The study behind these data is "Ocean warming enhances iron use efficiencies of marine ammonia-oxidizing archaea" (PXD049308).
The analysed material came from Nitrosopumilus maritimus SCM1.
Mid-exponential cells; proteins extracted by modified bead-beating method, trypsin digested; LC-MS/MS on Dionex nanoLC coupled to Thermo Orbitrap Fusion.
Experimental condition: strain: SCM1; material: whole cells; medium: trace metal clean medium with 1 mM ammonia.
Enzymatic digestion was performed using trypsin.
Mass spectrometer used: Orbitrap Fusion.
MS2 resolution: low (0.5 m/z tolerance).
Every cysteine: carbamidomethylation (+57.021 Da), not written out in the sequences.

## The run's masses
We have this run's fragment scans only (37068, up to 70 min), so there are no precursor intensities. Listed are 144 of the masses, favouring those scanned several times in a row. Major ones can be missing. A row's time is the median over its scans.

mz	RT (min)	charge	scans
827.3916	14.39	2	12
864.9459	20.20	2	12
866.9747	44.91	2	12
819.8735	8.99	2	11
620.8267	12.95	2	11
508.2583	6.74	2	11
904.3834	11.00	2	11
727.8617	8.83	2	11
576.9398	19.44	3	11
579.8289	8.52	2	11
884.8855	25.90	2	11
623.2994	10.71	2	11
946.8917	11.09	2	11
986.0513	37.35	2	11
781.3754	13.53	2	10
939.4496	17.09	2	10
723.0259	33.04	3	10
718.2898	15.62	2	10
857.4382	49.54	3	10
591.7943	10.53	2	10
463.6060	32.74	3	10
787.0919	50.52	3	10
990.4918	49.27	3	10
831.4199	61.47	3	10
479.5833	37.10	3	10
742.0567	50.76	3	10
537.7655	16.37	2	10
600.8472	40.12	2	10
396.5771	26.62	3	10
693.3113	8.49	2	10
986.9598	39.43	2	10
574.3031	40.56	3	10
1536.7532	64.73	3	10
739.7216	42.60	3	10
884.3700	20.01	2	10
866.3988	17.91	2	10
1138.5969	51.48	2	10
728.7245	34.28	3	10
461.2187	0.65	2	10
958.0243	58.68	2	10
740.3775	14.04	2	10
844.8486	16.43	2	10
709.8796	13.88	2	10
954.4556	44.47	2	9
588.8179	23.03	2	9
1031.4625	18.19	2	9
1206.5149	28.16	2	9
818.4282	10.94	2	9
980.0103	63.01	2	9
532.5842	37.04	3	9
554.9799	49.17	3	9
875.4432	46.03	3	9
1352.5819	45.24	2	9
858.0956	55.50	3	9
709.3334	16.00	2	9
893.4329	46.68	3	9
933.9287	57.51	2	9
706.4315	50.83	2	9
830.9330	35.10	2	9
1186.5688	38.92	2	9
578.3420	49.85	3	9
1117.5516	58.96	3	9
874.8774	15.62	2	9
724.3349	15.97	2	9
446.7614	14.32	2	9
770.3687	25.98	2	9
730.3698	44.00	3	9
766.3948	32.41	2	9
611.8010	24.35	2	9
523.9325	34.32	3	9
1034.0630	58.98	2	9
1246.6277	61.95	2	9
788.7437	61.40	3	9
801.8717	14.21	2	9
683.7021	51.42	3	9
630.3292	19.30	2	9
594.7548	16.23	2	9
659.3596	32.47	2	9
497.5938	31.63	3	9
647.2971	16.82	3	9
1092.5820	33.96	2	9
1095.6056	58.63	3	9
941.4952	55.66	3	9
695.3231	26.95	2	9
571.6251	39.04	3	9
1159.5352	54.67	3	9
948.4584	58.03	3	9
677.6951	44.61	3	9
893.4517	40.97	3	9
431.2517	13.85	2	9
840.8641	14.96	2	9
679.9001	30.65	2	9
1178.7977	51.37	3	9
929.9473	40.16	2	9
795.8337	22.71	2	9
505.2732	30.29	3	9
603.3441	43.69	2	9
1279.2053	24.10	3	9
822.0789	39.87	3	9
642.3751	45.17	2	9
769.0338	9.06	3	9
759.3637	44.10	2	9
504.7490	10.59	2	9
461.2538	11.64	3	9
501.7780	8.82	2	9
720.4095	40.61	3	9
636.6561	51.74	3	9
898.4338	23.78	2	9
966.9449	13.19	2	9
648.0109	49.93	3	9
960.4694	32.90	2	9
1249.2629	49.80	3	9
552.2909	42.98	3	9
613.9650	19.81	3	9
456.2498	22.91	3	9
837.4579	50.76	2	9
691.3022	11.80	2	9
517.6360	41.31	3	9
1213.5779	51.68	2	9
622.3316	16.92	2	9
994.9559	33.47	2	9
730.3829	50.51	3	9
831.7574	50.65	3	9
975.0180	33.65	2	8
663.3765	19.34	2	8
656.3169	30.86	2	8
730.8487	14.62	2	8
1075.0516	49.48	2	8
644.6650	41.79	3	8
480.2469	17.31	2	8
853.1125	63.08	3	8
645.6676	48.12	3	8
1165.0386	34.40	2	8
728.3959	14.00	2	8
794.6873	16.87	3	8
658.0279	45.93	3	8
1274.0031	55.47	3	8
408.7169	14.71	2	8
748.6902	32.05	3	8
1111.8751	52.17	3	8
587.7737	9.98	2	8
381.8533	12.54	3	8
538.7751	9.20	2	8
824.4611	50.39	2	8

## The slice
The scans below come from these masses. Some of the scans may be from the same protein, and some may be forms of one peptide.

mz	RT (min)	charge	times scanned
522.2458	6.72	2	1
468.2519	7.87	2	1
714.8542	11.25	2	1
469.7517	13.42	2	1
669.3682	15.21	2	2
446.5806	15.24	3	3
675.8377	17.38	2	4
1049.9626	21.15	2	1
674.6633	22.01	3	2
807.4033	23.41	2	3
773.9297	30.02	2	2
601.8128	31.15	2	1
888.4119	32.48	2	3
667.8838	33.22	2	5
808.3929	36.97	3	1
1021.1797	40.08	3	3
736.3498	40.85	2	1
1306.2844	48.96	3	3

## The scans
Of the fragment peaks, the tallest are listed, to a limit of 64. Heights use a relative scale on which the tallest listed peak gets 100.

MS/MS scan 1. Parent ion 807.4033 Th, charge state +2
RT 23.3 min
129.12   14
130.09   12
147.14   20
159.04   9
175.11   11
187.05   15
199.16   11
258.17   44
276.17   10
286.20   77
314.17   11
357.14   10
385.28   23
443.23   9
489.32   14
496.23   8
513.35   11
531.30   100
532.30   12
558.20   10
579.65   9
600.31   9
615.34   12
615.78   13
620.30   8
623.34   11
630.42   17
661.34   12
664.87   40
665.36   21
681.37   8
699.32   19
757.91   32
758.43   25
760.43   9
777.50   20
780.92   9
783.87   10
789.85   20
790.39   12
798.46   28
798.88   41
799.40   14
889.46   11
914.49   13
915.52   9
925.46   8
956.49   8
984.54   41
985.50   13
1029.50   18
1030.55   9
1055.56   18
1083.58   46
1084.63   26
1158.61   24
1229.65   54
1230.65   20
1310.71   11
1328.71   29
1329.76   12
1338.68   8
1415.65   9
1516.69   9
Best candidate: VWVAEDHFVPSAEK (99%)
Source protein: 3-isopropylmalate dehydratase large subunit (leuC, A9A5B7)
Ion assignments:
129.12   14 y1-18
130.09   12 none
147.14   20 y1
159.04   9 immonium W
175.11   11 none
187.05   15 none
199.16   11 none
258.17   44 a2
276.17   10 y2
286.20   77 b2
314.17   11 none
357.14   10 a3
385.28   23 b3
443.23   9 none
489.32   14 none
496.23   8 none
513.35   11 y5-18
531.30   100 y5
532.30   12 y5 13C
558.20   10 none
579.65   9 none
600.31   9 none
615.34   12 y11^2
615.78   13 none
620.30   8 none
623.34   11 none
630.42   17 y6
661.34   12 none
664.87   40 y12^2
665.36   21 none
681.37   8 none
699.32   19 none
757.91   32 y13^2
758.43   25 none
760.43   9 y7-17
777.50   20 y7
780.92   9 none
783.87   10 none
789.85   20 none
790.39   12 none
798.46   28 none
798.88   41 parent-18^2
799.40   14 none
889.46   11 none
914.49   13 y8
915.52   9 y8 13C
925.46   8 none
956.49   8 a8
984.54   41 b8
985.50   13 b8 13C
1029.50   18 y9
1030.55   9 y9 13C
1055.56   18 a9
1083.58   46 b9
1084.63   26 b9 13C
1158.61   24 y10
1229.65   54 y11
1230.65   20 y11 13C
1310.71   11 y12-18 or a12
1328.71   29 y12
1329.76   12 y12 13C
1338.68   8 b12
1415.65   9 none
1516.69   9 none

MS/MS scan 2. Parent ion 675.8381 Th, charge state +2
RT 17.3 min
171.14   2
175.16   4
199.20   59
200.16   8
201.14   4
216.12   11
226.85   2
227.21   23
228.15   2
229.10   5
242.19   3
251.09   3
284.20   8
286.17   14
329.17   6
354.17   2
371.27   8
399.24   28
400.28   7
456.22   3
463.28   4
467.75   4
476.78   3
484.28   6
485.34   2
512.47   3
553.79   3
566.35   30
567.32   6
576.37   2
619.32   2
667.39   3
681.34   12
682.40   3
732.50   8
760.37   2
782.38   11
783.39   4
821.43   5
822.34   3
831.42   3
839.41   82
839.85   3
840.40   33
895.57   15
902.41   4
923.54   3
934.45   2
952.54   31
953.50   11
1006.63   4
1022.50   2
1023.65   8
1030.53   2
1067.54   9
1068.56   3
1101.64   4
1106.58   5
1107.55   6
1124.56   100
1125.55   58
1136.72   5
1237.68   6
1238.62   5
Best candidate: IIGDIGTDGGNYR (99%)
Source protein: 3-isopropylmalate dehydratase large subunit (leuC, A9A5B7)
Ion assignments:
171.14   2 none
175.16   4 y1
199.20   59 a2
200.16   8 none
201.14   4 none
216.12   11 none
226.85   2 none
227.21   23 b2
228.15   2 none
229.10   5 none
242.19   3 none
251.09   3 none
284.20   8 b3
286.17   14 none
329.17   6 none
354.17   2 none
371.27   8 a4
399.24   28 b4
400.28   7 b4 13C
456.22   3 none
463.28   4 none
467.75   4 none
476.78   3 y9^2
484.28   6 a5
485.34   2 none
512.47   3 b5
553.79   3 none
566.35   30 y5
567.32   6 y5 13C
576.37   2 none
619.32   2 y12^2
667.39   3 none
681.34   12 y6
682.40   3 y6 13C
732.50   8 none
760.37   2 none
782.38   11 y7
783.39   4 y7 13C
821.43   5 y8-18
822.34   3 none
831.42   3 none
839.41   82 y8
839.85   3 none
840.40   33 none
895.57   15 none
902.41   4 none
923.54   3 none
934.45   2 y9-18
952.54   31 y9
953.50   11 y9 13C
1006.63   4 none
1022.50   2 none
1023.65   8 none
1030.53   2 none
1067.54   9 y10
1068.56   3 y10 13C
1101.64   4 none
1106.58   5 y11-18
1107.55   6 y11-17
1124.56   100 y11
1125.55   58 y11 13C
1136.72   5 none
1237.68   6 y12
1238.62   5 y12 13C

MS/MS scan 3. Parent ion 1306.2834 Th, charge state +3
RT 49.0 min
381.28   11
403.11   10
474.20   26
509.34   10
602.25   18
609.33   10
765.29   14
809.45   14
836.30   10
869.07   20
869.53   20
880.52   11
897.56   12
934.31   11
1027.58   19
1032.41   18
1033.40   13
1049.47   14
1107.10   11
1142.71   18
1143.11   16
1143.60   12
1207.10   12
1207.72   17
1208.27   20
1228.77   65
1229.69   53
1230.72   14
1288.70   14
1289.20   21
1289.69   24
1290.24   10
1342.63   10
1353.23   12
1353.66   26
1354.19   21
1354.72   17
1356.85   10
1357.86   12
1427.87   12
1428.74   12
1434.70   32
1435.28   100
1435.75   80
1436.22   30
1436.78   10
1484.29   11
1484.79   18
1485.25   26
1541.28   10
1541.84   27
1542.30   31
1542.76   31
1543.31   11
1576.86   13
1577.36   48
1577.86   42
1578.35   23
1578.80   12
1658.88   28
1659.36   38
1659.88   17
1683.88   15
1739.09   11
Best candidate: GDDDAQYANVYEYEASEMEPLVAKPFSPENIAVVR (99%)
Source protein: 3-isopropylmalate dehydratase large subunit (leuC, A9A5B7)
Ion assignments:
381.28   11 none
403.11   10 b4
474.20   26 b5
509.34   10 none
602.25   18 b6
609.33   10 none
765.29   14 b7
809.45   14 none
836.30   10 b8
869.07   20 y16^2
869.53   20 none
880.52   11 y8-17
897.56   12 y8
934.31   11 none
1027.58   19 none
1032.41   18 b10-17
1033.40   13 b10-17 13C
1049.47   14 b10
1107.10   11 y20^2
1142.71   18 y21^2
1143.11   16 none
1143.60   12 none
1207.10   12 y22^2
1207.72   17 none
1208.27   20 none
1228.77   65 y11
1229.69   53 y11 13C
1230.72   14 none
1288.70   14 y23^2
1289.20   21 none
1289.69   24 none
1290.24   10 none
1342.63   10 none
1353.23   12 none
1353.66   26 y24^2
1354.19   21 none
1354.72   17 none
1356.85   10 y12
1357.86   12 none
1427.87   12 y13
1428.74   12 y13 13C
1434.70   32 y25^2
1435.28   100 none
1435.75   80 none
1436.22   30 none
1436.78   10 none
1484.29   11 y26^2
1484.79   18 none
1485.25   26 none
1541.28   10 y27^2
1541.84   27 none
1542.30   31 none
1542.76   31 none
1543.31   11 none
1576.86   13 y28^2
1577.36   48 none
1577.86   42 none
1578.35   23 none
1578.80   12 none
1658.88   28 none
1659.36   38 none
1659.88   17 none
1683.88   15 none
1739.09   11 none

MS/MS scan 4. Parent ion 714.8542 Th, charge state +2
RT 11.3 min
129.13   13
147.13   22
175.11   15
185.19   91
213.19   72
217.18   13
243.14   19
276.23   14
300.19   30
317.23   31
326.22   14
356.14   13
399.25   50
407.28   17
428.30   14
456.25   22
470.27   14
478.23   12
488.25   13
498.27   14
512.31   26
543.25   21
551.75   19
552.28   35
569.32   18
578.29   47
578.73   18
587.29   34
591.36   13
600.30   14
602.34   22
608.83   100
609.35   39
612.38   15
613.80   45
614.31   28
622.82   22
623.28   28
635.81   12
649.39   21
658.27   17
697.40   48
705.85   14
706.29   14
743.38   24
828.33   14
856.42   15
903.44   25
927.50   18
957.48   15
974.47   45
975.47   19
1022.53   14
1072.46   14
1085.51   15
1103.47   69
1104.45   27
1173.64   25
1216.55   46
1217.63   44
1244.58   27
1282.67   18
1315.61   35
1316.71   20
Best candidate: LVIEACHQAMEK (99%)
Source protein: methionine synthase (Nmar_1268, A9A1I5)
Ion assignments:
129.13   13 y1-18
147.13   22 y1
175.11   15 none
185.19   91 a2
213.19   72 b2
217.18   13 none
243.14   19 none
276.23   14 y2
300.19   30 none
317.23   31 none
326.22   14 b3
356.14   13 none
399.25   50 none
407.28   17 y3
428.30   14 none
456.25   22 none
470.27   14 none
478.23   12 y4
488.25   13 none
498.27   14 a5
512.31   26 none
543.25   21 none
551.75   19 none
552.28   35 y9^2
569.32   18 none
578.29   47 none
578.73   18 none
587.29   34 none
591.36   13 none
600.30   14 none
602.34   22 none
608.83   100 y10^2
609.35   39 none
612.38   15 none
613.80   45 none
614.31   28 none
622.82   22 none
623.28   28 none
635.81   12 none
649.39   21 none
658.27   17 none
697.40   48 none
705.85   14 parent-18^2
706.29   14 none
743.38   24 y6
828.33   14 none
856.42   15 none
903.44   25 y7
927.50   18 none
957.48   15 none
974.47   45 y8
975.47   19 y8 13C
1022.53   14 b9
1072.46   14 none
1085.51   15 y9-18
1103.47   69 y9
1104.45   27 y9 13C
1173.64   25 none
1216.55   46 y10
1217.63   44 y10 13C
1244.58   27 none
1282.67   18 b11
1315.61   35 y11
1316.71   20 y11 13C

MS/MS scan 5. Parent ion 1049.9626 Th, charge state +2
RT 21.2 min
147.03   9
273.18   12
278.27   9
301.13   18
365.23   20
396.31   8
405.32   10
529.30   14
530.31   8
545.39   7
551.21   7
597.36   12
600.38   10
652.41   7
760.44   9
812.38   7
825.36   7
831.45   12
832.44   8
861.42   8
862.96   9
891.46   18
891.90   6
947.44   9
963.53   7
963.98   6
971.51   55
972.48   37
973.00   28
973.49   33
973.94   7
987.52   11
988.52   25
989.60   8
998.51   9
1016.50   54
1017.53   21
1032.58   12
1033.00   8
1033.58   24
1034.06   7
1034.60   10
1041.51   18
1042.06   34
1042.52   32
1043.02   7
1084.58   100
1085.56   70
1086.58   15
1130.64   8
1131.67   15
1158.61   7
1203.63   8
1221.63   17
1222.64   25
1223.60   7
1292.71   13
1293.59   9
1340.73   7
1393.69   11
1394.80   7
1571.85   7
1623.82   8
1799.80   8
Best candidate: HYLDAGADCIETNSFGSNK (90%)
Source protein: methionine synthase (Nmar_1268, A9A1I5)
Ion assignments:
147.03   9 y1
273.18   12 a2
278.27   9 none
301.13   18 b2
365.23   20 none
396.31   8 b3-18
405.32   10 y4
529.30   14 b4
530.31   8 none
545.39   7 none
551.21   7 none
597.36   12 none
600.38   10 b5
652.41   7 none
760.44   9 none
812.38   7 none
825.36   7 b8-18
831.45   12 none
832.44   8 none
861.42   8 none
862.96   9 none
891.46   18 none
891.90   6 none
947.44   9 none
963.53   7 none
963.98   6 none
971.51   55 none
972.48   37 none
973.00   28 none
973.49   33 none
973.94   7 none
987.52   11 none
988.52   25 none
989.60   8 none
998.51   9 none
1016.50   54 none
1017.53   21 none
1032.58   12 none
1033.00   8 none
1033.58   24 none
1034.06   7 none
1034.60   10 none
1041.51   18 none
1042.06   34 none
1042.52   32 none
1043.02   7 none
1084.58   100 none
1085.56   70 none
1086.58   15 none
1130.64   8 none
1131.67   15 none
1158.61   7 none
1203.63   8 none
1221.63   17 none
1222.64   25 none
1223.60   7 none
1292.71   13 none
1293.59   9 none
1340.73   7 none
1393.69   11 none
1394.80   7 none
1571.85   7 none
1623.82   8 none
1799.80   8 none

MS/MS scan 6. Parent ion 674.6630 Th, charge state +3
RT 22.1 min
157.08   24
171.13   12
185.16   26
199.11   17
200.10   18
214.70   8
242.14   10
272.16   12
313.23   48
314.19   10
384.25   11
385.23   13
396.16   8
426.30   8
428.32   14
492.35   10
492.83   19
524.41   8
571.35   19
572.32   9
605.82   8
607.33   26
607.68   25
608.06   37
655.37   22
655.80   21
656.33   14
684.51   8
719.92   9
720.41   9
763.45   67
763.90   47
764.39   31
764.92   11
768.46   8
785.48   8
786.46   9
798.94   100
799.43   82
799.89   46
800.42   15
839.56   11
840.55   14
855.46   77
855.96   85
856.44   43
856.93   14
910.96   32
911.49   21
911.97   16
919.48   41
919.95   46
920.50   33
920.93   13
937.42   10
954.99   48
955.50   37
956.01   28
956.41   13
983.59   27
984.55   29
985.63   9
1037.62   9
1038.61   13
Best candidate: IAQLASEVCQEYSDRPR (99%)
Source protein: methionine synthase (Nmar_1268, A9A1I5)
Ion assignments:
157.08   24 none
171.13   12 none
185.16   26 b2
199.11   17 none
200.10   18 none
214.70   8 y3^2
242.14   10 none
272.16   12 y2
313.23   48 b3
314.19   10 none
384.25   11 none
385.23   13 none
396.16   8 none
426.30   8 b4
428.32   14 y3
492.35   10 none
492.83   19 none
524.41   8 none
571.35   19 none
572.32   9 none
605.82   8 y9^2
607.33   26 none
607.68   25 none
608.06   37 none
655.37   22 y10^2
655.80   21 none
656.33   14 none
684.51   8 none
719.92   9 y11^2
720.41   9 none
763.45   67 y12^2
763.90   47 none
764.39   31 none
764.92   11 none
768.46   8 none
785.48   8 none
786.46   9 none
798.94   100 y13^2
799.43   82 none
799.89   46 none
800.42   15 none
839.56   11 none
840.55   14 none
855.46   77 y14^2
855.96   85 none
856.44   43 none
856.93   14 none
910.96   32 none
911.49   21 none
911.97   16 none
919.48   41 y15^2
919.95   46 none
920.50   33 none
920.93   13 none
937.42   10 none
954.99   48 y16^2
955.50   37 none
956.01   28 none
956.41   13 none
983.59   27 none
984.55   29 none
985.63   9 none
1037.62   9 none
1038.61   13 none

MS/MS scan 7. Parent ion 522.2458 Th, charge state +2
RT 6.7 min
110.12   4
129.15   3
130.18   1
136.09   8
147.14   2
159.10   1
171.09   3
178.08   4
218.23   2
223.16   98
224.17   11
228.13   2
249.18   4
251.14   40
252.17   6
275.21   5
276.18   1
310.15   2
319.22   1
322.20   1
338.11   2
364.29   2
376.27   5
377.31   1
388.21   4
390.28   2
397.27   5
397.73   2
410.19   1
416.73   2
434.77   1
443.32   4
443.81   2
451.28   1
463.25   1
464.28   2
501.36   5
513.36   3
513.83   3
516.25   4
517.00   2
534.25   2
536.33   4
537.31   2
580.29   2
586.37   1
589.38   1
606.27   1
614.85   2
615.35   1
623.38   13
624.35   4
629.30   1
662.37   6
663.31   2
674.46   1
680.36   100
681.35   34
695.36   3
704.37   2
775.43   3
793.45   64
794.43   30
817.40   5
Best candidate: SYIGSCTGAK (99%)
Source protein: 3-isopropylmalate dehydratase large subunit (leuC, A9A5B7)
Ion assignments:
110.12   4 none
129.15   3 y1-18
130.18   1 none
136.09   8 immonium Y
147.14   2 y1
159.10   1 none
171.09   3 none
178.08   4 none
218.23   2 none
223.16   98 a2
224.17   11 none
228.13   2 none
249.18   4 none
251.14   40 b2
252.17   6 none
275.21   5 y3
276.18   1 none
310.15   2 none
319.22   1 none
322.20   1 none
338.11   2 none
364.29   2 none
376.27   5 y4
377.31   1 y4 13C
388.21   4 none
390.28   2 none
397.27   5 y8^2
397.73   2 none
410.19   1 none
416.73   2 none
434.77   1 none
443.32   4 none
443.81   2 none
451.28   1 none
463.25   1 none
464.28   2 none
501.36   5 none
513.36   3 parent-18^2
513.83   3 none
516.25   4 none
517.00   2 none
534.25   2 none
536.33   4 y5
537.31   2 y5 13C
580.29   2 none
586.37   1 none
589.38   1 none
606.27   1 none
614.85   2 none
615.35   1 none
623.38   13 y6
624.35   4 y6 13C
629.30   1 none
662.37   6 y7-18
663.31   2 none
674.46   1 none
680.36   100 y7
681.35   34 y7 13C
695.36   3 none
704.37   2 none
775.43   3 y8-18
793.45   64 y8
794.43   30 y8 13C
817.40   5 none

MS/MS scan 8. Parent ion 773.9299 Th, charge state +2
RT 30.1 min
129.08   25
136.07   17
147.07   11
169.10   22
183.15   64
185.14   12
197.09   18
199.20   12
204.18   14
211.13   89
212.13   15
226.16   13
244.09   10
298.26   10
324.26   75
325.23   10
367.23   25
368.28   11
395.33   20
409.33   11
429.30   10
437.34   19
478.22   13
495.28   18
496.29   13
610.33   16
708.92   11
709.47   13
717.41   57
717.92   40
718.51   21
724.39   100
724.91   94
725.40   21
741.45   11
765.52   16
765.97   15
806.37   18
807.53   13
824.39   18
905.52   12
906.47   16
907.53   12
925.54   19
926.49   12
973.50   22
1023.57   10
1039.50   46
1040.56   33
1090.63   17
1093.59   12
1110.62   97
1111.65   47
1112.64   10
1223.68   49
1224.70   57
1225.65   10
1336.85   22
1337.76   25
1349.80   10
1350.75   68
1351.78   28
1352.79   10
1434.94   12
Best candidate: IPIIANTTLDQYGK (99%)
Source protein: methionine synthase (Nmar_1268, A9A1I5)
Ion assignments:
129.08   25 y1-18
136.07   17 immonium Y
147.07   11 y1
169.10   22 none
183.15   64 a2
185.14   12 none
197.09   18 none
199.20   12 none
204.18   14 y2
211.13   89 b2
212.13   15 none
226.16   13 none
244.09   10 none
298.26   10 none
324.26   75 b3
325.23   10 none
367.23   25 y3
368.28   11 none
395.33   20 none
409.33   11 a4
429.30   10 none
437.34   19 b4
478.22   13 y4-17
495.28   18 y4
496.29   13 none
610.33   16 y5
708.92   11 none
709.47   13 none
717.41   57 y13^2
717.92   40 none
718.51   21 none
724.39   100 none
724.91   94 none
725.40   21 none
741.45   11 none
765.52   16 none
765.97   15 none
806.37   18 none
807.53   13 none
824.39   18 y7
905.52   12 none
906.47   16 none
907.53   12 none
925.54   19 y8
926.49   12 y8 13C
973.50   22 none
1023.57   10 none
1039.50   46 y9
1040.56   33 y9 13C
1090.63   17 none
1093.59   12 y10-17
1110.62   97 y10
1111.65   47 y10 13C
1112.64   10 none
1223.68   49 y11
1224.70   57 none
1225.65   10 none
1336.85   22 y12
1337.76   25 none
1349.80   10 none
1350.75   68 none
1351.78   28 none
1352.79   10 none
1434.94   12 none

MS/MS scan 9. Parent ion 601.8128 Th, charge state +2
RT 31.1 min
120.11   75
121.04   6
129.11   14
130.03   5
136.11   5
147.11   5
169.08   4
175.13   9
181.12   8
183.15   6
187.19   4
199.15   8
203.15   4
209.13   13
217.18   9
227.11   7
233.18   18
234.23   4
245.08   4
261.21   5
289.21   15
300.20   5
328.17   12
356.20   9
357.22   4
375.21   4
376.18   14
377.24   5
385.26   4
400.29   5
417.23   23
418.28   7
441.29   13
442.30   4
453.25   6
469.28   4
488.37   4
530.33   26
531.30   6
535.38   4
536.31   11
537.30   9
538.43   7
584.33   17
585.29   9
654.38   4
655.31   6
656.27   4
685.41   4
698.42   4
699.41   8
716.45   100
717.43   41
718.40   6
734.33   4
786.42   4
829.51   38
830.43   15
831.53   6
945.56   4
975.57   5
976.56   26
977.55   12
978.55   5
Best candidate: EPFLDALQNR (99%)
Source protein: methionine synthase (Nmar_1268, A9A1I5)
Ion assignments:
120.11   75 immonium F
121.04   6 none
129.11   14 none
130.03   5 none
136.11   5 none
147.11   5 none
169.08   4 none
175.13   9 y1
181.12   8 none
183.15   6 none
187.19   4 none
199.15   8 a2
203.15   4 none
209.13   13 b2-18
217.18   9 none
227.11   7 b2
233.18   18 none
234.23   4 none
245.08   4 none
261.21   5 none
289.21   15 y2
300.20   5 none
328.17   12 none
356.20   9 b3-18
357.22   4 none
375.21   4 none
376.18   14 none
377.24   5 none
385.26   4 none
400.29   5 y3-17
417.23   23 y3
418.28   7 y3 13C
441.29   13 none
442.30   4 none
453.25   6 none
469.28   4 b4-18
488.37   4 none
530.33   26 y4
531.30   6 y4 13C
535.38   4 none
536.31   11 none
537.30   9 none
538.43   7 none
584.33   17 b5-18 or y5-17
585.29   9 none
654.38   4 none
655.31   6 b6-18
656.27   4 none
685.41   4 none
698.42   4 y6-18
699.41   8 y6-17
716.45   100 y6
717.43   41 y6 13C
718.40   6 none
734.33   4 none
786.42   4 b7
829.51   38 y7
830.43   15 y7 13C
831.53   6 none
945.56   4 none
975.57   5 none
976.56   26 y8
977.55   12 y8 13C
978.55   5 none

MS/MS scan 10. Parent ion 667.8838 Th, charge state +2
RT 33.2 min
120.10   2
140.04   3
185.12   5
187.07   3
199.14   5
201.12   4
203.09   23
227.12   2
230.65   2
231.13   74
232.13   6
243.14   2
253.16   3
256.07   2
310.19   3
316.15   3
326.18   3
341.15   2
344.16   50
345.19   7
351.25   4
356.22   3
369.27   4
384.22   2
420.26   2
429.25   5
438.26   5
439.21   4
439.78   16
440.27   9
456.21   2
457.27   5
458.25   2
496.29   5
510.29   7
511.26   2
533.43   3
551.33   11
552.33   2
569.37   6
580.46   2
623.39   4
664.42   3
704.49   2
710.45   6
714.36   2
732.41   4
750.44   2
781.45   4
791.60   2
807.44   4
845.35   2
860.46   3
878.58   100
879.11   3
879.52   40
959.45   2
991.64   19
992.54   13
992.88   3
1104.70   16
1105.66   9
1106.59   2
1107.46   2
Best candidate: TEILPASISIYK (99%)
Source protein: 3-isopropylmalate dehydratase large subunit (leuC, A9A5B7)
Ion assignments:
120.10   2 none
140.04   3 none
185.12   5 none
187.07   3 none
199.14   5 none
201.12   4 none
203.09   23 a2
227.12   2 none
230.65   2 none
231.13   74 b2
232.13   6 none
243.14   2 none
253.16   3 none
256.07   2 none
310.19   3 y2
316.15   3 a3
326.18   3 b3-18
341.15   2 none
344.16   50 b3
345.19   7 none
351.25   4 none
356.22   3 none
369.27   4 none
384.22   2 none
420.26   2 none
429.25   5 a4
438.26   5 none
439.21   4 none
439.78   16 y8^2
440.27   9 none
456.21   2 none
457.27   5 b4
458.25   2 b4 13C
496.29   5 y9^2
510.29   7 y4
511.26   2 y4 13C
533.43   3 none
551.33   11 none
552.33   2 none
569.37   6 none
580.46   2 none
623.39   4 y5
664.42   3 none
704.49   2 none
710.45   6 y6
714.36   2 none
732.41   4 none
750.44   2 none
781.45   4 y7
791.60   2 none
807.44   4 b8-18
845.35   2 none
860.46   3 y8-18
878.58   100 y8
879.11   3 none
879.52   40 none
959.45   2 none
991.64   19 y9
992.54   13 y9 13C
992.88   3 none
1104.70   16 y10
1105.66   9 y10 13C
1106.59   2 none
1107.46   2 none

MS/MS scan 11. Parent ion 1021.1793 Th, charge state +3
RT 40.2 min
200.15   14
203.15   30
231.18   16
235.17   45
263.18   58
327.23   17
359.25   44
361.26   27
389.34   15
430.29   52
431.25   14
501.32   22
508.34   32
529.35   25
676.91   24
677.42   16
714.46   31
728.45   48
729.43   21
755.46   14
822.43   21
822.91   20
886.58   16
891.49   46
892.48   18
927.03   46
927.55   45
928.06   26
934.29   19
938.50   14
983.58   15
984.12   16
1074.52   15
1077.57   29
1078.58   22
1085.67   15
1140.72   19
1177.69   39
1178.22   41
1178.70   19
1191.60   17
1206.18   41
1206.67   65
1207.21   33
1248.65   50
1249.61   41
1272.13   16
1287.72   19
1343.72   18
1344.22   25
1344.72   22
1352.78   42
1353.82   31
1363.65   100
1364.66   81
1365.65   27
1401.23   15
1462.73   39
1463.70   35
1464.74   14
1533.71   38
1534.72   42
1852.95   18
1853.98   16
Best candidate: YVIGSMGPSGFLPSSNDPDLGQKPLDEIK (90%)
Source protein: methionine synthase (Nmar_1268, A9A1I5)
Ion assignments:
200.15   14 none
203.15   30 none
231.18   16 none
235.17   45 a2
263.18   58 b2
327.23   17 none
359.25   44 none
361.26   27 none
389.34   15 y3
430.29   52 none
431.25   14 none
501.32   22 none
508.34   32 none
529.35   25 none
676.91   24 y12^2
677.42   16 none
714.46   31 y6
728.45   48 none
729.43   21 none
755.46   14 none
822.43   21 none
822.91   20 none
886.58   16 none
891.49   46 none
892.48   18 none
927.03   46 y17^2
927.55   45 none
928.06   26 none
934.29   19 none
938.50   14 none
983.58   15 y18^2
984.12   16 none
1074.52   15 none
1077.57   29 none
1078.58   22 none
1085.67   15 y20^2
1140.72   19 y10
1177.69   39 y22^2
1178.22   41 none
1178.70   19 none
1191.60   17 b12-18
1206.18   41 y23^2
1206.67   65 none
1207.21   33 none
1248.65   50 none
1249.61   41 none
1272.13   16 none
1287.72   19 none
1343.72   18 y26^2
1344.22   25 none
1344.72   22 none
1352.78   42 y12
1353.82   31 y12 13C
1363.65   100 none
1364.66   81 none
1365.65   27 none
1401.23   15 none
1462.73   39 none
1463.70   35 none
1464.74   14 none
1533.71   38 none
1534.72   42 none
1852.95   18 y17
1853.98   16 y17 13C

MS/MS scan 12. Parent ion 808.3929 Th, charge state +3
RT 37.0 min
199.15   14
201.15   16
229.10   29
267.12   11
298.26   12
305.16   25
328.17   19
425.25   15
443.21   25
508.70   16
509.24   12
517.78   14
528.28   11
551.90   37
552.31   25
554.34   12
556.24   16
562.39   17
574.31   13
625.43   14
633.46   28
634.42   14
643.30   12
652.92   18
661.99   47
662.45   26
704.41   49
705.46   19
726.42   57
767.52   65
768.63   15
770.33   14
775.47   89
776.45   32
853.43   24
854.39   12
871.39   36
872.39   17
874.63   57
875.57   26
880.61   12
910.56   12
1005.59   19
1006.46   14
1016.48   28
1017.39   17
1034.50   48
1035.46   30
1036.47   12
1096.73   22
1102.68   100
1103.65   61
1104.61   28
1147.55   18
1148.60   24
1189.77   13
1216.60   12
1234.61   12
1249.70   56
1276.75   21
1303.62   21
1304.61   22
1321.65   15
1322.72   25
Best candidate: MGHVESETYLSSPMVAAASAVTGK (99%)
Source protein: 3-isopropylmalate dehydratase large subunit (leuC, A9A5B7)
Ion assignments:
199.15   14 none
201.15   16 none
229.10   29 none
267.12   11 none
298.26   12 a3
305.16   25 y3
328.17   19 none
425.25   15 b4
443.21   25 none
508.70   16 none
509.24   12 none
517.78   14 b9^2
528.28   11 none
551.90   37 y12^2
552.31   25 none
554.34   12 b5
556.24   16 none
562.39   17 y6
574.31   13 b10^2
625.43   14 none
633.46   28 y7
634.42   14 y7 13C
643.30   12 none
652.92   18 none
661.99   47 none
662.45   26 none
704.41   49 y8
705.46   19 y8 13C
726.42   57 none
767.52   65 none
768.63   15 none
770.33   14 b7
775.47   89 y9
776.45   32 y9 13C
853.43   24 b8-18
854.39   12 b8-18 13C
871.39   36 b8
872.39   17 b8 13C
874.63   57 y10
875.57   26 y10 13C
880.61   12 none
910.56   12 none
1005.59   19 y11
1006.46   14 y11 13C
1016.48   28 b9-18
1017.39   17 b9-18 13C
1034.50   48 b9
1035.46   30 b9 13C
1036.47   12 none
1096.73   22 none
1102.68   100 y12
1103.65   61 y12 13C
1104.61   28 none
1147.55   18 b10
1148.60   24 none
1189.77   13 y13
1216.60   12 b11-18
1234.61   12 b11
1249.70   56 none
1276.75   21 y14
1303.62   21 b12-18
1304.61   22 b12-18 13C
1321.65   15 b12
1322.72   25 none

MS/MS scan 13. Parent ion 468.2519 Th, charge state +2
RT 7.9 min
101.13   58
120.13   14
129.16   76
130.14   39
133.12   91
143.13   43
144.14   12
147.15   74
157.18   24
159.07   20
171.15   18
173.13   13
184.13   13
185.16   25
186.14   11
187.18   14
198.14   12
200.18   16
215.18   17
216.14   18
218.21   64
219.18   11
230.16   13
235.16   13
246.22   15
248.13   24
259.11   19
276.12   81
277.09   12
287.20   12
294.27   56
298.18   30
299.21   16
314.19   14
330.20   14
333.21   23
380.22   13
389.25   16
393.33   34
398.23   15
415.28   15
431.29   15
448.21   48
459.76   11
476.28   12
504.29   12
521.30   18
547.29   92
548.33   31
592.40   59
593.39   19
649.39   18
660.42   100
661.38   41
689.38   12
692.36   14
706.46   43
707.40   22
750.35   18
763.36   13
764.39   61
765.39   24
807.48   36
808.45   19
Best candidate: GATNAQVFK (99%)
Source protein: 3-isopropylmalate dehydratase large subunit (leuC, A9A5B7)
Ion assignments:
101.13   58 a2
120.13   14 immonium F
129.16   76 b2
130.14   39 none
133.12   91 none
143.13   43 none
144.14   12 none
147.15   74 y1
157.18   24 none
159.07   20 none
171.15   18 none
173.13   13 none
184.13   13 none
185.16   25 none
186.14   11 none
187.18   14 none
198.14   12 none
200.18   16 none
215.18   17 none
216.14   18 none
218.21   64 none
219.18   11 none
230.16   13 b3
235.16   13 none
246.22   15 none
248.13   24 none
259.11   19 none
276.12   81 none
277.09   12 none
287.20   12 none
294.27   56 y2
298.18   30 none
299.21   16 none
314.19   14 none
330.20   14 none
333.21   23 none
380.22   13 none
389.25   16 none
393.33   34 y3
398.23   15 b5-17
415.28   15 b5
431.29   15 none
448.21   48 none
459.76   11 none
476.28   12 none
504.29   12 none
521.30   18 y4
547.29   92 none
548.33   31 none
592.40   59 y5
593.39   19 y5 13C
649.39   18 none
660.42   100 none
661.38   41 none
689.38   12 y6-17
692.36   14 none
706.46   43 y6
707.40   22 y6 13C
750.35   18 none
763.36   13 none
764.39   61 none
765.39   24 none
807.48   36 y7
808.45   19 y7 13C

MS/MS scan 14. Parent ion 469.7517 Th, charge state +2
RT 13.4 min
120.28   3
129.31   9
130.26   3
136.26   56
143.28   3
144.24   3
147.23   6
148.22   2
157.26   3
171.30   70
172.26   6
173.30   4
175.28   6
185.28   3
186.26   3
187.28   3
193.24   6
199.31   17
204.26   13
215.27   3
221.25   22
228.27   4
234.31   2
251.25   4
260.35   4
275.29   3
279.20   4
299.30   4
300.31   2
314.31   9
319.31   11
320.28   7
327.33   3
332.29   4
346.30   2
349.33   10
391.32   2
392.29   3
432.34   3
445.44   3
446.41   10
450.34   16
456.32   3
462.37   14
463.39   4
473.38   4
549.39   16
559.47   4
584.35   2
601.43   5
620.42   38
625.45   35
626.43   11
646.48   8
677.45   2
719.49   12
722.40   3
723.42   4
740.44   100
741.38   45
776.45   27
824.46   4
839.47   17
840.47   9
Best candidate: VVDYLSSR (99%)
Source protein: 3-isopropylmalate dehydratase large subunit (leuC, A9A5B7)
Ion assignments:
120.28   3 none
129.31   9 none
130.26   3 none
136.26   56 immonium Y
143.28   3 none
144.24   3 none
147.23   6 none
148.22   2 none
157.26   3 y1-18
171.30   70 a2
172.26   6 none
173.30   4 none
175.28   6 y1
185.28   3 none
186.26   3 none
187.28   3 none
193.24   6 none
199.31   17 b2
204.26   13 none
215.27   3 none
221.25   22 none
228.27   4 none
234.31   2 none
251.25   4 none
260.35   4 none
275.29   3 none
279.20   4 none
299.30   4 none
300.31   2 none
314.31   9 b3
319.31   11 none
320.28   7 none
327.33   3 none
332.29   4 y3-17
346.30   2 none
349.33   10 y3
391.32   2 none
392.29   3 none
432.34   3 none
445.44   3 y4-17
446.41   10 none
450.34   16 none
456.32   3 none
462.37   14 y4
463.39   4 y4 13C
473.38   4 none
549.39   16 none
559.47   4 none
584.35   2 none
601.43   5 none
620.42   38 none
625.45   35 y5
626.43   11 y5 13C
646.48   8 none
677.45   2 b6
719.49   12 none
722.40   3 y6-18
723.42   4 y6-17
740.44   100 y6
741.38   45 y6 13C
776.45   27 none
824.46   4 none
839.47   17 y7
840.47   9 y7 13C

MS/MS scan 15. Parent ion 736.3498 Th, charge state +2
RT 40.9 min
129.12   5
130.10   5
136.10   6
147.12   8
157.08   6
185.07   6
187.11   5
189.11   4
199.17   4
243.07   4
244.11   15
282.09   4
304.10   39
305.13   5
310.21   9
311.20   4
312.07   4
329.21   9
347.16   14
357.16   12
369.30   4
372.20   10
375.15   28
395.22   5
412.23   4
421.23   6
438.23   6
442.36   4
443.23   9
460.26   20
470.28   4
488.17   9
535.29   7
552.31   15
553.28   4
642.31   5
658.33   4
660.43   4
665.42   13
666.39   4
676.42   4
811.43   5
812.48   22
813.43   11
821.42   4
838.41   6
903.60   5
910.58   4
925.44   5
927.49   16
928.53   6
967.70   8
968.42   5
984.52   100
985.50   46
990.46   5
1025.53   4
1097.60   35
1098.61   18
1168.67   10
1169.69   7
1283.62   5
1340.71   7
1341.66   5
Best candidate: MGDALGDFLNQYK (99%)
Source protein: methionine synthase (Nmar_1268, A9A1I5)
Ion assignments:
129.12   5 y1-18
130.10   5 y1-17
136.10   6 immonium Y
147.12   8 y1
157.08   6 none
185.07   6 none
187.11   5 none
189.11   4 b2
199.17   4 none
243.07   4 none
244.11   15 none
282.09   4 none
304.10   39 b3
305.13   5 none
310.21   9 y2
311.20   4 none
312.07   4 none
329.21   9 none
347.16   14 a4
357.16   12 b4-18
369.30   4 none
372.20   10 none
375.15   28 b4
395.22   5 none
412.23   4 none
421.23   6 y3-17
438.23   6 y3
442.36   4 none
443.23   9 none
460.26   20 a5
470.28   4 b5-18
488.17   9 b5
535.29   7 y4-17
552.31   15 y4
553.28   4 y4 13C
642.31   5 none
658.33   4 none
660.43   4 b7
665.42   13 y5
666.39   4 y5 13C
676.42   4 none
811.43   5 none
812.48   22 y6
813.43   11 y6 13C
821.42   4 none
838.41   6 none
903.60   5 none
910.58   4 none
925.44   5 none
927.49   16 y7
928.53   6 y7 13C
967.70   8 none
968.42   5 none
984.52   100 y8
985.50   46 y8 13C
990.46   5 none
1025.53   4 none
1097.60   35 y9
1098.61   18 y9 13C
1168.67   10 y10
1169.69   7 y10 13C
1283.62   5 y11
1340.71   7 y12
1341.66   5 y12 13C

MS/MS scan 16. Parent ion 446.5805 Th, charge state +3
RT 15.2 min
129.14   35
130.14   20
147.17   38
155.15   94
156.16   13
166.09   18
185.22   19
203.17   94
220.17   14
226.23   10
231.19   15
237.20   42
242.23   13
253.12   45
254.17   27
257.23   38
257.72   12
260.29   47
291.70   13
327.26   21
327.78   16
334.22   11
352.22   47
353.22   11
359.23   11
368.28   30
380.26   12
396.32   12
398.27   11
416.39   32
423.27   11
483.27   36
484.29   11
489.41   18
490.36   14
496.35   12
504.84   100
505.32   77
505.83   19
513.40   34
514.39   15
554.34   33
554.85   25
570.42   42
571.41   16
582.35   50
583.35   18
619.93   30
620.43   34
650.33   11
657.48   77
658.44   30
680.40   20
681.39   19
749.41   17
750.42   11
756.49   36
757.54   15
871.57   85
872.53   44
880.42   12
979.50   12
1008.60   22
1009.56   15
Best candidate: VMVHDVSGPGVLK (99%)
Source protein: 3-isopropylmalate dehydratase large subunit (leuC, A9A5B7)
Ion assignments:
129.14   35 y1-18
130.14   20 none
147.17   38 y1
155.15   94 none
156.16   13 none
166.09   18 none
185.22   19 none
203.17   94 a2
220.17   14 none
226.23   10 none
231.19   15 b2
237.20   42 none
242.23   13 y2-18
253.12   45 none
254.17   27 none
257.23   38 y5^2
257.72   12 none
260.29   47 y2
291.70   13 b5^2
327.26   21 none
327.78   16 none
334.22   11 none
352.22   47 none
353.22   11 none
359.23   11 y3
368.28   30 none
380.26   12 none
396.32   12 none
398.27   11 none
416.39   32 y4
423.27   11 none
483.27   36 none
484.29   11 none
489.41   18 none
490.36   14 none
496.35   12 none
504.84   100 y10^2
505.32   77 none
505.83   19 none
513.40   34 y5
514.39   15 y5 13C
554.34   33 y11^2
554.85   25 none
570.42   42 y6
571.41   16 y6 13C
582.35   50 b5
583.35   18 b5 13C
619.93   30 y12^2
620.43   34 none
650.33   11 none
657.48   77 y7
658.44   30 y7 13C
680.40   20 none
681.39   19 none
749.41   17 none
750.42   11 none
756.49   36 y8
757.54   15 y8 13C
871.57   85 y9
872.53   44 y9 13C
880.42   12 none
979.50   12 b10
1008.60   22 y10
1009.56   15 y10 13C

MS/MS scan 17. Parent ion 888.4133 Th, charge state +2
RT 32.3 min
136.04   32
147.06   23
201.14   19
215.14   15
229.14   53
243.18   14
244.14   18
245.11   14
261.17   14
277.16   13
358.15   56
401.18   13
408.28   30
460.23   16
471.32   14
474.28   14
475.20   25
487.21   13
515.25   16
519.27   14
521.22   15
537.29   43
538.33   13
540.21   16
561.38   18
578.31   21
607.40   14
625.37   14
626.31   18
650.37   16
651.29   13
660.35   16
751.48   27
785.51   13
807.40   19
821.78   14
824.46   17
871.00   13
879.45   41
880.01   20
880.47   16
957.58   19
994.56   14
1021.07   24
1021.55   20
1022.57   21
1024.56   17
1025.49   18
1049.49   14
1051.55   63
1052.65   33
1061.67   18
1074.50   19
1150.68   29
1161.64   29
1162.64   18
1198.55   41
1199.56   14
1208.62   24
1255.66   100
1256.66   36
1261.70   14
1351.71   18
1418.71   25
Best candidate: LDEYGFGDQTIEFNK (99%)
Source protein: methionine synthase (Nmar_1268, A9A1I5)
Ion assignments:
136.04   32 immonium Y
147.06   23 y1
201.14   19 a2
215.14   15 none
229.14   53 b2
243.18   14 y2-18
244.14   18 y2-17
245.11   14 none
261.17   14 y2
277.16   13 none
358.15   56 b3
401.18   13 none
408.28   30 y3
460.23   16 none
471.32   14 none
474.28   14 none
475.20   25 none
487.21   13 none
515.25   16 none
519.27   14 y4-18
521.22   15 b4
537.29   43 y4
538.33   13 y4 13C
540.21   16 none
561.38   18 none
578.31   21 b5
607.40   14 none
625.37   14 none
626.31   18 none
650.37   16 y5
651.29   13 none
660.35   16 none
751.48   27 y6
785.51   13 none
807.40   19 none
821.78   14 none
824.46   17 none
871.00   13 none
879.45   41 none
880.01   20 none
880.47   16 none
957.58   19 none
994.56   14 y8
1021.07   24 none
1021.55   20 none
1022.57   21 none
1024.56   17 none
1025.49   18 b9
1049.49   14 none
1051.55   63 y9
1052.65   33 y9 13C
1061.67   18 none
1074.50   19 none
1150.68   29 none
1161.64   29 none
1162.64   18 none
1198.55   41 y10
1199.56   14 y10 13C
1208.62   24 none
1255.66   100 y11
1256.66   36 y11 13C
1261.70   14 none
1351.71   18 none
1418.71   25 y12

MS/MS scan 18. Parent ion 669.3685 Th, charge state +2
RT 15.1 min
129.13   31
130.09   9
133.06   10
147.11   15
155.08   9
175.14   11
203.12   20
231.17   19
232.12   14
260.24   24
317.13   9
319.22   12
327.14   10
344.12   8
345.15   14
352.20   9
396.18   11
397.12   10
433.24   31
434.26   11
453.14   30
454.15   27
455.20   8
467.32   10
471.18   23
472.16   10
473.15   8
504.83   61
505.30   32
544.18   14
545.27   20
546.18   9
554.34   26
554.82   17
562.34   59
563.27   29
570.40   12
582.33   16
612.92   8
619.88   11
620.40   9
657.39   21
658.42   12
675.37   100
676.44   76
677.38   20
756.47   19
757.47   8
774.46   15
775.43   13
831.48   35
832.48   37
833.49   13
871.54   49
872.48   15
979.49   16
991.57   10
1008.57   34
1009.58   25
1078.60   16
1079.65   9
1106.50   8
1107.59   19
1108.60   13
Same neutral mass as scan 16, in a different charge state and at about the same time. Shared peaks include that scan's y2, y6, y7, y8, y9, y10, y10^2 and y12^2.
Best candidate: VMVHDVSGPGVLK (99%)
Source protein: 3-isopropylmalate dehydratase large subunit (leuC, A9A5B7)
Ion assignments:
129.13   31 y1-18
130.09   9 none
133.06   10 none
147.11   15 y1
155.08   9 none
175.14   11 none
203.12   20 a2
231.17   19 b2
232.12   14 none
260.24   24 y2
317.13   9 none
319.22   12 none
327.14   10 none
344.12   8 none
345.15   14 none
352.20   9 none
396.18   11 none
397.12   10 none
433.24   31 none
434.26   11 none
453.14   30 none
454.15   27 none
455.20   8 none
467.32   10 b4
471.18   23 none
472.16   10 none
473.15   8 none
504.83   61 y10^2
505.30   32 none
544.18   14 none
545.27   20 none
546.18   9 none
554.34   26 a5 or y11^2
554.82   17 none
562.34   59 none
563.27   29 none
570.40   12 y6
582.33   16 b5
612.92   8 none
619.88   11 y12^2
620.40   9 none
657.39   21 y7
658.42   12 y7 13C
675.37   100 none
676.44   76 none
677.38   20 none
756.47   19 y8
757.47   8 y8 13C
774.46   15 none
775.43   13 none
831.48   35 none
832.48   37 none
833.49   13 none
871.54   49 y9
872.48   15 y9 13C
979.49   16 b10
991.57   10 y10-17
1008.57   34 y10
1009.58   25 y10 13C
1078.60   16 b11
1079.65   9 b11 13C
1106.50   8 none
1107.59   19 y11
1108.60   13 y11 13C

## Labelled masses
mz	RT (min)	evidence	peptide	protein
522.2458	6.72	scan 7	SYIGSCTGAK	leuC
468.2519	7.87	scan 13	GATNAQVFK	leuC
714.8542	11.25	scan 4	LVIEACHQAMEK	methionine synthase (A9A1I5)
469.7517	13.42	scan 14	VVDYLSSR	leuC
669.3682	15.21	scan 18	VMVHDVSGPGVLK	leuC
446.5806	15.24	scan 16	VMVHDVSGPGVLK	leuC
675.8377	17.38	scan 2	IIGDIGTDGGNYR	leuC
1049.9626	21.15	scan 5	HYLDAGADCIETNSFGSNK	methionine synthase (A9A1I5)
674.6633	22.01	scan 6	IAQLASEVCQEYSDRPR	methionine synthase (A9A1I5)
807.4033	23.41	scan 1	VWVAEDHFVPSAEK	leuC
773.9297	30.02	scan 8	IPIIANTTLDQYGK	methionine synthase (A9A1I5)
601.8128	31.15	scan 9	EPFLDALQNR	methionine synthase (A9A1I5)
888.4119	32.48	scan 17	LDEYGFGDQTIEFNK	methionine synthase (A9A1I5)
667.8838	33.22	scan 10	TEILPASISIYK	leuC
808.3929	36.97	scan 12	MGHVESETYLSSPMVAAASAVTGK	leuC
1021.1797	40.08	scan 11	YVIGSMGPSGFLPSSNDPDLGQKPLDEIK	methionine synthase (A9A1I5)
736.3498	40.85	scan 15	MGDALGDFLNQYK	methionine synthase (A9A1I5)
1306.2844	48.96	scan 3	GDDDAQYANVYEYEASEMEPLVAKPFSPENIAVVR	leuC

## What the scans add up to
- Scans 1, 2, 3, 7, 10, 12, 13, 14, 16 and 18: 9 peptides of 3-isopropylmalate dehydratase large subunit (leuC, A9A5B7). These scans cover residues 30-42, 63-76, 187-199, 239-290, 300-309, 329-340 and 392-415 of its 422 residues.
- Scans 4, 5, 6, 8, 9, 11, 15 and 17: 8 peptides of methionine synthase (Nmar_1268, A9A1I5). These scans cover residues 5-14, 61-79, 82-96, 98-143, 174-185, 190-203 and 276-288 of its 320 residues.